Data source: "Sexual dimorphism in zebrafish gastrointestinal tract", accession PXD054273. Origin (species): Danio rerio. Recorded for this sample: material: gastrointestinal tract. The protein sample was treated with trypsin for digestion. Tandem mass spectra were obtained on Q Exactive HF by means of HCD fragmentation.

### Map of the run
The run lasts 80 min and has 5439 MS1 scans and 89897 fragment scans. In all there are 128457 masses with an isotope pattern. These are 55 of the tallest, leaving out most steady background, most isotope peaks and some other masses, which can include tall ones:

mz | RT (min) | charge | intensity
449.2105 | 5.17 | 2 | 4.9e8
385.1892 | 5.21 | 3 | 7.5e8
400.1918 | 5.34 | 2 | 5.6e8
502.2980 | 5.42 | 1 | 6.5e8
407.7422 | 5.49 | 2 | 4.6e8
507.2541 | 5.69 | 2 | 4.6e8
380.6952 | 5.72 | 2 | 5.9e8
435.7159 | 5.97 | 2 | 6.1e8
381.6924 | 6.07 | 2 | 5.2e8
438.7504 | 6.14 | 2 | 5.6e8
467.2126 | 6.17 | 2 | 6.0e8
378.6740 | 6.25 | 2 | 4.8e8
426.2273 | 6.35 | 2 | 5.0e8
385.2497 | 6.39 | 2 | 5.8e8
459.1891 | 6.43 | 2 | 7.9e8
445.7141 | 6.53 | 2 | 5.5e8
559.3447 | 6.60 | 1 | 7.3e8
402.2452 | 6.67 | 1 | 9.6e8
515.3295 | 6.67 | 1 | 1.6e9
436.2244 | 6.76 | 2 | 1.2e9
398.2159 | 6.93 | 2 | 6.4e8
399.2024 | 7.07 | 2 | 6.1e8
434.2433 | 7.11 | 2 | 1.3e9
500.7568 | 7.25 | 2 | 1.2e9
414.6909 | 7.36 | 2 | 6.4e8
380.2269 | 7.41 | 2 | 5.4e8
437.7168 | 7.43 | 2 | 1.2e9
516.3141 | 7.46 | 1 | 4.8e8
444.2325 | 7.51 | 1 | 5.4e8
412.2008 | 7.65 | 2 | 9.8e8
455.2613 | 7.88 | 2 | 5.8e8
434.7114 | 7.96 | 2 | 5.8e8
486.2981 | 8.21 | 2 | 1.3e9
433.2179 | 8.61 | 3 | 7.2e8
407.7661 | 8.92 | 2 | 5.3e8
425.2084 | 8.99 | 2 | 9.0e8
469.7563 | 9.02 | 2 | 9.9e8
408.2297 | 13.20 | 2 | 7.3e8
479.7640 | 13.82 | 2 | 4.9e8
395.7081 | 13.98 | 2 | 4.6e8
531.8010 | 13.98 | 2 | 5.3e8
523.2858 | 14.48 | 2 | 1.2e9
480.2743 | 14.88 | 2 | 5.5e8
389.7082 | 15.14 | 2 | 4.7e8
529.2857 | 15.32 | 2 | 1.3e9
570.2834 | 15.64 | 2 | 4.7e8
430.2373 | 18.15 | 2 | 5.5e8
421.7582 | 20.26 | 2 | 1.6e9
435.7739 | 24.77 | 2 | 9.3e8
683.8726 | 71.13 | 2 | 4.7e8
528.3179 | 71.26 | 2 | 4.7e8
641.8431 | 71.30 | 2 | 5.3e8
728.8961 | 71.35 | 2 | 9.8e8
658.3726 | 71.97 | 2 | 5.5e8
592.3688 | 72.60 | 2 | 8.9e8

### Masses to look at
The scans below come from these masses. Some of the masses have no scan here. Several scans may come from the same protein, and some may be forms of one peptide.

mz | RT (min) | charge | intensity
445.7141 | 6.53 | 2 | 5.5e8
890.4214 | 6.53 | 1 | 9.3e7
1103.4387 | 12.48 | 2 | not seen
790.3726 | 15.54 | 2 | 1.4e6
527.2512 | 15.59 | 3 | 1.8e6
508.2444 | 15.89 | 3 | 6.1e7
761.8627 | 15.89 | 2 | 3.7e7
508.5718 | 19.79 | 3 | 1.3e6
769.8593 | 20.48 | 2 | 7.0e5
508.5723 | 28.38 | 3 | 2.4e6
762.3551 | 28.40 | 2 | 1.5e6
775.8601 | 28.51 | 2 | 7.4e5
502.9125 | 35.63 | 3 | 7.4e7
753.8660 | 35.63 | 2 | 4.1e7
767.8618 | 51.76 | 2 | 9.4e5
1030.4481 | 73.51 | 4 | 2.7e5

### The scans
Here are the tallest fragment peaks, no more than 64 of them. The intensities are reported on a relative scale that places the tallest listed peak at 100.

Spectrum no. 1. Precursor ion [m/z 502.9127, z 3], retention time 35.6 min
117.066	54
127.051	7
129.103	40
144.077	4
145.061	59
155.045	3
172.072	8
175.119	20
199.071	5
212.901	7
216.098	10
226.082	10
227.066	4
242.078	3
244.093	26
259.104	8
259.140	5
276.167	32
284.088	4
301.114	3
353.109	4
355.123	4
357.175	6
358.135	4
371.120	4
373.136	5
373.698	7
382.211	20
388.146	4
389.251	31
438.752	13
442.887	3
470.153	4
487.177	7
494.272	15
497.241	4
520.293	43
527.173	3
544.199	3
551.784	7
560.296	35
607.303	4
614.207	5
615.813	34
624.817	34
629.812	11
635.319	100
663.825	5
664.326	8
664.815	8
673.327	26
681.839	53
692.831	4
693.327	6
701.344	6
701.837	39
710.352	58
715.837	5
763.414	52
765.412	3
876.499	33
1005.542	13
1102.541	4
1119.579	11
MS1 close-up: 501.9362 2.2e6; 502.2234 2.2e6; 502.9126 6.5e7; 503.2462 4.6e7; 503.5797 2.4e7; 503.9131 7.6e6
Peaks accounted for:
a2 117.066
b2-H2O 127.051
int(GN-CO) 144.077
b2 145.061
int(GN) 172.072
y1 175.119
int(NE-CO) 216.098
int(NE-H2O) 226.082
b3-NH3 242.078
int(NE) 244.093
b3 259.104
y2-NH3 259.140
y2 276.167
int(GNE) 301.114
int(ENE-H2O) 355.123
int(NEL) 357.175
int(NEN) 358.135
b4-NH3 371.120
int(ENE) 373.136
y6-NH3++ 373.698
y6++ 382.211
b4 388.146
y3 389.251
y7++ 438.752
int(NENE) 487.177
y8-H2O++ 494.272
prec-NH3+++ 497.241
y4 520.293
y9-NH3++ 551.784
y9++ 560.296
b6-NH3 614.207
y10-H2O++ 615.813
y10++ 624.817
y5 635.319
y11-NH3++ 673.327
y11++ 681.839
y12-H2O++ 701.344
y12-NH3++ 701.837
y12++ 710.352
y6 763.414
y7 876.499
y8 1005.542
y9 1119.579
Proposed sequence: SGNENELKDMITR, high
Source protein: Alpha-amylase (amy2a, Q6P5J0)

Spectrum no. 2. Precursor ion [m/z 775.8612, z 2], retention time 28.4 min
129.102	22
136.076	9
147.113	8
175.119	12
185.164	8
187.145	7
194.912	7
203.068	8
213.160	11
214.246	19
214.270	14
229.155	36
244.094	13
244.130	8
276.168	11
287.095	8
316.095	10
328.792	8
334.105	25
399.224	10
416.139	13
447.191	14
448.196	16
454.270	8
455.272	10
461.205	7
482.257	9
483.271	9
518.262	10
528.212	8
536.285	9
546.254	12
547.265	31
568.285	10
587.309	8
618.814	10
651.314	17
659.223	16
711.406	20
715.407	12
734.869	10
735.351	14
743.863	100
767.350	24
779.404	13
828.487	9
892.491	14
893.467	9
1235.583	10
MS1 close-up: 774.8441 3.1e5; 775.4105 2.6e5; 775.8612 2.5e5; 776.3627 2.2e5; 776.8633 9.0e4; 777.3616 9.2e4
Peaks accounted for:
y1 175.119
y2 276.168
b3 287.095
b4 416.139
y4 536.285
y9++ 568.285
y5-CH4SO 587.309
y5 651.314
b6 659.223
y6-CH4SO 715.407
prec-NH3++ 767.350
y6 779.404
y7-CH4SO 828.487
y7 892.491
Proposed sequence: [+27.9949]-SGNENELKDM[+15.9949]ITR, fairly high
Source protein: Alpha-amylase (amy2a, Q6P5J0)

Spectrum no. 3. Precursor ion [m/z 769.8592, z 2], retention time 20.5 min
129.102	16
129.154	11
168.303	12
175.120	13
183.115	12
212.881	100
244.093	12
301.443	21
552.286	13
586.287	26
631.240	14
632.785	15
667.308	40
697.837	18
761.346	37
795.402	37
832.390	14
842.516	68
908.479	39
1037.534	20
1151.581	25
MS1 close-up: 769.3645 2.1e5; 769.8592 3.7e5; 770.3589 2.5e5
Compared with scan 1, this peptide measures about 31.99 Da heavier. Recurring here: that scan's y1. Moved by the same mass: scan 1's y4 to 552.286, y5 to 667.308, y6 to 795.402, y7 to 908.479, y8 to 1037.534.
Peaks accounted for:
y1 175.120
int(NE) 244.093
y4 552.286
b6 631.240
y5 667.308
y11++ 697.837
prec-NH3++ 761.346
y6 795.402
y7 908.479
y8 1037.534
y9 1151.581
Proposed sequence: SGNENELKDM[+31.9898]ITR, medium
Source protein: Alpha-amylase (amy2a, Q6P5J0), if the peptide is right

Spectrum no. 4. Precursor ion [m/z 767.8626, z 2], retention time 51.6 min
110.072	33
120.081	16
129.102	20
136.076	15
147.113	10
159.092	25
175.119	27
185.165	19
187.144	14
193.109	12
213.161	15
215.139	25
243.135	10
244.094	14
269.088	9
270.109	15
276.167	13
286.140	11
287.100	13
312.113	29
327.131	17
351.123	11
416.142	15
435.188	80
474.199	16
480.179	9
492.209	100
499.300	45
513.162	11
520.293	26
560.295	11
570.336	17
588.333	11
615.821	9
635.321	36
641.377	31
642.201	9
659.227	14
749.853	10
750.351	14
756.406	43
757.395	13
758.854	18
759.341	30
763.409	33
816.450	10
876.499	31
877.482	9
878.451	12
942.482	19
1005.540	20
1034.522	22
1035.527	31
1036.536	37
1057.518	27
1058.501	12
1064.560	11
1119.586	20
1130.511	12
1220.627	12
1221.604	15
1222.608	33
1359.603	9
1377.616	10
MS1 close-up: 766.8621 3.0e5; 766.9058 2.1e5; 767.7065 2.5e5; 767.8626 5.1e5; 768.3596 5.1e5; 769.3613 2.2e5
Relative to scan 2, this peptide measures about 16.00 Da lighter. The peaks in common include that scan's b3, b4, b6, y1 and y2. Shifted by that mass, divided by the ion's charge: that scan's y4 to 520.293, y5 to 635.321, y6 to 763.409, y7 to 876.499, y9++ to 560.295.
Peaks accounted for:
y1 175.119
b3-H2O 269.088
y2 276.167
b3 287.100
b4 416.142
b5-NH3 513.162
y4 520.293
y9++ 560.295
y5 635.321
b6-NH3 642.201
b6 659.227
prec-H2O++ 758.854
prec-NH3++ 759.341
y6 763.409
y7 876.499
y8 1005.540
y9 1119.586
Proposed sequence: [+27.9949]-SGNENELKDMITR, low; else S[+27.9949]GNENELKDMITR, very low
Source protein: Alpha-amylase (amy2a, Q6P5J0), if the peptide is right

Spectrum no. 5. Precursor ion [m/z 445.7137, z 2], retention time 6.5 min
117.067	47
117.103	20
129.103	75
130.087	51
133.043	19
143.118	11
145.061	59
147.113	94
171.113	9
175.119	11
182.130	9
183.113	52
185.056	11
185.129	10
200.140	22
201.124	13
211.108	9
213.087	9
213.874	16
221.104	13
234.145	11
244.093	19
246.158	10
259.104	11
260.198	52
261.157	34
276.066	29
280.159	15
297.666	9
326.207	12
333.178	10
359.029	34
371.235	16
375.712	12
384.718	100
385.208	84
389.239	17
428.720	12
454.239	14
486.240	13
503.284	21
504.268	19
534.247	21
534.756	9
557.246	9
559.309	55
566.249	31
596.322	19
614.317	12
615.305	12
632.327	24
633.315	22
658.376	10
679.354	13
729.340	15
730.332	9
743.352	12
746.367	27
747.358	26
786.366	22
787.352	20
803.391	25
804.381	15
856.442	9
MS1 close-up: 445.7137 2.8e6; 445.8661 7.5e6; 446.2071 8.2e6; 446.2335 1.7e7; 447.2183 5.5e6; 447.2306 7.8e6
Against scan 1, the neutral mass is about 616.30 Da lighter. Shared peaks include scan 1's b2 and b3. Shifted by that mass: scan 1's y6 to 147.113 (y1 here), y7 to 260.198 (y2 here), y8 to 389.239 (y3 here), y9 to 503.284 (y4 here).
Peaks accounted for:
a2 117.067
y1-H2O 129.103
y1-NH3 130.087
b2 145.061
y1 147.113
b3 259.104
y2 260.198
y3 389.239
y4 503.284
y5-H2O 614.317
y5-NH3 615.305
y5 632.327
y6-NH3 729.340
y6 746.367
y7-NH3 786.366
y7 803.391
Proposed sequence: SGNENELK, high
Source protein: Alpha-amylase (amy2a, Q6P5J0)

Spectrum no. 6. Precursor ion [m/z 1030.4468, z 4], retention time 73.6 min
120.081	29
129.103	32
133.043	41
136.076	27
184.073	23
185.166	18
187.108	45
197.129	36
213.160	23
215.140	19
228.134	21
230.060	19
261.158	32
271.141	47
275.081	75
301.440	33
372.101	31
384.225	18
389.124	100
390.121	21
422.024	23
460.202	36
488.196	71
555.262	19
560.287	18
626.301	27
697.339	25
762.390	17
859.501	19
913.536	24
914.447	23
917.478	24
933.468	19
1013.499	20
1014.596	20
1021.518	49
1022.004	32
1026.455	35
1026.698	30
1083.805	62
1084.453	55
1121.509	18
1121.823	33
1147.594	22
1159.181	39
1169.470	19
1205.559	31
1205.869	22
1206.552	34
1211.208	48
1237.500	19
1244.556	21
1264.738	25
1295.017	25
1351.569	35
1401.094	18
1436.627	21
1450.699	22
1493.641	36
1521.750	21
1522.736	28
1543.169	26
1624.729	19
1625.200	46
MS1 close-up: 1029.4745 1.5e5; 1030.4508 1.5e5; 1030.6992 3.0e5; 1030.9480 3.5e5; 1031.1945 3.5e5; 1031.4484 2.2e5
Peaks accounted for:
Imm-F 120.081
y1-H2O 129.103
a1 133.043
Imm-Y 136.076
y2 261.158
int(NVG) 271.141
b2 275.081
b3-NH3 372.101
int(GVNI) 384.225
b3 389.124
a4 460.202
b4 488.196
y5 560.287
b32+++ 1083.805
y33+++ 1159.181
y35+++ 1211.208
y24++ 1237.500
y29++ 1493.641
y30++ 1543.169
y31++ 1624.729
b32++ 1625.200
Proposed sequence: C[+57.0215]NNVGVNIYVDAVINHMC[+57.0215]GSGGGSGTHSSC[+57.0215]GSYFNANNK, fairly high
Source protein: Alpha-amylase (amy2a, Q6P5J0)

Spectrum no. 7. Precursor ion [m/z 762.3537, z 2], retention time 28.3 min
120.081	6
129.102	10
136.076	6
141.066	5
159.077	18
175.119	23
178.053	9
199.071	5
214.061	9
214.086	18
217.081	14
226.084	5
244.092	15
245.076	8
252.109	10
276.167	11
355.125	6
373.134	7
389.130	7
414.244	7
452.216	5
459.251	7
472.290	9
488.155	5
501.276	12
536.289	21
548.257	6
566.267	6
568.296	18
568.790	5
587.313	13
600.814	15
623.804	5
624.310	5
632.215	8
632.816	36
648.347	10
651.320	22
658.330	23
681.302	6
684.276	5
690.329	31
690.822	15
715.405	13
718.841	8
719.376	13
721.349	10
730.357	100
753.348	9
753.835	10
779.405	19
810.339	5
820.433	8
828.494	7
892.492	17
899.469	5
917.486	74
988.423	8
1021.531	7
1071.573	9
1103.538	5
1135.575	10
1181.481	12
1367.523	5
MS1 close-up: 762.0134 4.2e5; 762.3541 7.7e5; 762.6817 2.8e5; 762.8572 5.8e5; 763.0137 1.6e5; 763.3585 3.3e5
Compared with scan 1, this peptide measures about 16.98 Da heavier. Recurring here: that scan's y1 and y2. Shifted by that mass, divided by the ion's charge: that scan's y11++ to 690.329, y12++ to 718.841.
Peaks accounted for:
y1 175.119
y2 276.167
int(ENE-H2O) 355.125
int(ENE) 373.134
b4 389.130
y4-CH4SO 472.290
y4 536.289
y9++ 568.296
y5-CH4SO 587.313
y10-CH4SO++ 600.814
y10-H2O++ 623.804
y10-NH3++ 624.310
b6 632.215
y10++ 632.816
y5 651.320
y11-CH4SO++ 658.330
y11++ 690.329
y12++ 718.841
prec-CH4SO++ 730.357
prec-H2O++ 753.348
prec-NH3++ 753.835
y6 779.405
y7-CH4SO 828.494
y7 892.492
b9 988.423
y8 1021.531
y9 1135.575
Proposed sequence: SGN[+0.9840]ENELKDM[+15.9949]ITR, high
Source protein: Alpha-amylase (amy2a, Q6P5J0)

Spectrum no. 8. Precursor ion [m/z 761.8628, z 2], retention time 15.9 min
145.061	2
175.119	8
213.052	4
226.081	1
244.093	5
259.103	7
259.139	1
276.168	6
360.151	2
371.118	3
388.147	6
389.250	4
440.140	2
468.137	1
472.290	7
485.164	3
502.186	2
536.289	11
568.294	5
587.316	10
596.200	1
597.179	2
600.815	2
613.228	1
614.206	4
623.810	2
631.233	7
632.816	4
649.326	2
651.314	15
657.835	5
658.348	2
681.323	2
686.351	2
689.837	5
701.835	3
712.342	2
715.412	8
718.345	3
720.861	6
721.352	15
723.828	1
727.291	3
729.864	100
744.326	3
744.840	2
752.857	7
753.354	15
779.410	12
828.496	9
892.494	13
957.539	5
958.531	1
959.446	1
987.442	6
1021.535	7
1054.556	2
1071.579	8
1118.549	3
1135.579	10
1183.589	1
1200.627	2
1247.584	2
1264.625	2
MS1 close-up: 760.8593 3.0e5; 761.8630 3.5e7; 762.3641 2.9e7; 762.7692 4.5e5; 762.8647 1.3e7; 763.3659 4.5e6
Compared with scan 7, the neutral mass is about 0.98 Da lighter. Shared peaks include scan 7's y4, y5, y6, y7, y8, y9, y9++ and y10++. Moved by the same mass, divided by the ion's charge: that scan's b4 to 388.147, b6 to 631.233, b9 to 987.442, y11++ to 689.837, y12++ to 718.345.
Peaks accounted for:
b2 145.061
y1 175.119
int(NE-H2O) 226.081
int(NE) 244.093
b3 259.103
y2-NH3 259.139
y2 276.168
a4 360.151
b4-NH3 371.118
b4 388.147
y3 389.250
y4-CH4SO 472.290
b5-NH3 485.164
b5 502.186
y4 536.289
y9++ 568.294
y5-CH4SO 587.316
y10-CH4SO++ 600.815
b6-H2O 613.228
b6-NH3 614.206
y10-H2O++ 623.810
b6 631.233
y10++ 632.816
y5 651.314
y11-CH4SO++ 657.835
y11-NH3++ 681.323
y12-CH4SO++ 686.351
y11++ 689.837
y6-CH4SO 715.412
y12++ 718.345
b7-NH3 727.291
prec-CH4SO++ 729.864
prec-H2O++ 752.857
prec-NH3++ 753.354
y6 779.410
y7-CH4SO 828.496
y7 892.494
y8-CH4SO 957.539
a9 959.446
b9 987.442
y8 1021.535
y9-CH4SO 1071.579
y9-NH3 1118.549
y9 1135.579
y10-CH4SO 1200.627
y10 1264.625
Proposed sequence: SGNENELKDM[+15.9949]ITR, high
Source protein: Alpha-amylase (amy2a, Q6P5J0)

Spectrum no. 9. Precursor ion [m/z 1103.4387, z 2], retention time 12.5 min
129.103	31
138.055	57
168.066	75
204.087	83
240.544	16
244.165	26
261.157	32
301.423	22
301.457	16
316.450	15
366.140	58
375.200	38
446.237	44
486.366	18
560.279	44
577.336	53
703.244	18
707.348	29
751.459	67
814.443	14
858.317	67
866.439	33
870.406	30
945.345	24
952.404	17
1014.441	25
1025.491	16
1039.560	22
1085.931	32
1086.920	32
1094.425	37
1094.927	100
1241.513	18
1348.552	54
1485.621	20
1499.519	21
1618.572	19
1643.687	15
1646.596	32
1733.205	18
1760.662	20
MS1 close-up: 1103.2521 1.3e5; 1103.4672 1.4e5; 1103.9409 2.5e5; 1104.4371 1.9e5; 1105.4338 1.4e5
Peaks accounted for:
y1-H2O 129.103
y2 261.157
y3 375.200
y4 446.237
y5 560.279
b9-H2O 703.244
y6 707.348
b10 858.317
y7 870.406
b11 945.345
prec-H2O++ 1094.425
prec-NH3++ 1094.927
y12 1348.552
y13 1485.621
b16 1499.519
y15 1643.687
b17 1646.596
Proposed sequence: C[+57.0215]GSGGGSGTHSSC[+57.0215]GSYFNANNK, fairly high
Source protein: Alpha-amylase (amy2a, Q6P5J0)

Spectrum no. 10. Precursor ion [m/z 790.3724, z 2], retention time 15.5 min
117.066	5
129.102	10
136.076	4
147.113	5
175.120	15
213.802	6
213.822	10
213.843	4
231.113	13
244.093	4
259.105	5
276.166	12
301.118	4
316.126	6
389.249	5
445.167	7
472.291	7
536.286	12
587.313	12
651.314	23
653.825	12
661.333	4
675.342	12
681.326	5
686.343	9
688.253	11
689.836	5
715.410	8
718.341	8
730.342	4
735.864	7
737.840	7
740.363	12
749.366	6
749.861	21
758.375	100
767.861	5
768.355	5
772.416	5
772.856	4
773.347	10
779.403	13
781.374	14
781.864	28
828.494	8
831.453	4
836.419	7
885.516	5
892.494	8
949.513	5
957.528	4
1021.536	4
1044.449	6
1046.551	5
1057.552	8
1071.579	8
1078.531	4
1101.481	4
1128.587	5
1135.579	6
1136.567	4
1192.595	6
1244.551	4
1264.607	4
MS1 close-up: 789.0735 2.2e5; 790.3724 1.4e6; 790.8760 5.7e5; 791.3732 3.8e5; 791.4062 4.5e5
Compared with scan 8, this peptide measures about 57.02 Da heavier. Recurring here: that scan's y5, y6, y7, y8, y9, y10, y11++ and y12++. Moved by the same mass: that scan's b3 to 316.126, b4 to 445.167, b6 to 688.253, b9 to 1044.449.
Peaks accounted for:
a1 117.066
y1 175.120
y2 276.166
b3 316.126
y3 389.249
b4 445.167
y4-CH4SO 472.291
y4 536.286
y5-CH4SO 587.313
y5 651.314
y11-NH3++ 681.326
y12-CH4SO++ 686.343
b6 688.253
y11++ 689.836
y6-CH4SO 715.410
y12++ 718.341
prec-CH4SO++ 758.375
y6 779.403
prec-H2O++ 781.374
prec-NH3++ 781.864
y7-CH4SO 828.494
y7 892.494
y8 1021.536
b9 1044.449
y9-CH4SO 1071.579
y9 1135.579
y10 1264.607
Proposed sequence: [+57.0215]-SGNENELKDM[+15.9949]ITR, fairly high
Source protein: Alpha-amylase (amy2a, Q6P5J0)

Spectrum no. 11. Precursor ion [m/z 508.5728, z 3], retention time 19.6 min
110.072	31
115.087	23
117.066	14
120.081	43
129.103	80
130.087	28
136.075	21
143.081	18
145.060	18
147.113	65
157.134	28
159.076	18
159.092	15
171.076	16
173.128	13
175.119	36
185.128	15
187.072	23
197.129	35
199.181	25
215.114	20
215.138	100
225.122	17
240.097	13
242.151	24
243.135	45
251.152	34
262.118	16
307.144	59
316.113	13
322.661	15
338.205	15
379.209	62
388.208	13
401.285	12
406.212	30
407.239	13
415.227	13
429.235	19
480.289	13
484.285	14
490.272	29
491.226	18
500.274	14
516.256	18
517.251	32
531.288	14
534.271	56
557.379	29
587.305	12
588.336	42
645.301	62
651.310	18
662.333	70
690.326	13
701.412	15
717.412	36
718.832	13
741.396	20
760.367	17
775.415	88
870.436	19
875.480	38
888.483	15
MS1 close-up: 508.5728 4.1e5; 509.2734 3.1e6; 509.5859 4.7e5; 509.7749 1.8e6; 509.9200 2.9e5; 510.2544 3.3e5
Peaks accounted for:
a2 117.066
b2 145.060
y1 175.119
y5 651.310
y11++ 690.326
y12++ 718.832
Proposed sequence: SGN[+0.9840]ENELKDM[+15.9949]ITR, very low; else SGNEN[+0.9840]ELKDM[+15.9949]ITR, very low
Source protein: Alpha-amylase (amy2a, Q6P5J0), if the peptide is right

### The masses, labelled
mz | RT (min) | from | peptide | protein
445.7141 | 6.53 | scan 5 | SGNENELK | amy2a
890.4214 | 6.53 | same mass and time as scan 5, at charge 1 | SGNENELK | amy2a
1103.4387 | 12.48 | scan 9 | C[+57.0215]GSGGGSGTHSSC[+57.0215]GSYFNANNK | amy2a
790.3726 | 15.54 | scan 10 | [+57.0215]-SGNENELKDM[+15.9949]ITR | amy2a
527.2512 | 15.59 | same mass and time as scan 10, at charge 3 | [+57.0215]-SGNENELKDM[+15.9949]ITR | amy2a
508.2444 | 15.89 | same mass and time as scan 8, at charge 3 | SGNENELKDM[+15.9949]ITR | amy2a
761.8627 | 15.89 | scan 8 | SGNENELKDM[+15.9949]ITR | amy2a
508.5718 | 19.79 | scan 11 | SGN[+0.9840]ENELKDM[+15.9949]ITR (only a guess) | amy2a, if the peptide is right
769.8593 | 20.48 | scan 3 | SGNENELKDM[+31.9898]ITR (uncertain) | amy2a, if the peptide is right
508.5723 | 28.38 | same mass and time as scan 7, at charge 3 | SGN[+0.9840]ENELKDM[+15.9949]ITR | amy2a
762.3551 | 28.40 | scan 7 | SGN[+0.9840]ENELKDM[+15.9949]ITR | amy2a
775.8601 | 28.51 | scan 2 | [+27.9949]-SGNENELKDM[+15.9949]ITR | amy2a
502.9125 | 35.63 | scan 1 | SGNENELKDMITR | amy2a
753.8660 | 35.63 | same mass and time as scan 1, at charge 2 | SGNENELKDMITR | amy2a
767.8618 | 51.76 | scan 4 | [+27.9949]-SGNENELKDMITR (uncertain) | amy2a, if the peptide is right
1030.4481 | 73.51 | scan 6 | C[+57.0215]NNVGVNIYVDAVINHMC[+57.0215]GSGGGSGTHSSC[+57.0215]GSYFNANNK | amy2a

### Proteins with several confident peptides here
- Scans 1, 2, 5, 6, 7, 8, 9 and 10: 4 peptides of Alpha-amylase (amy2a, Q6P5J0). These scans cover residues 88-139 of its 512 residues. Scans 3, 4 and 11 may belong here too.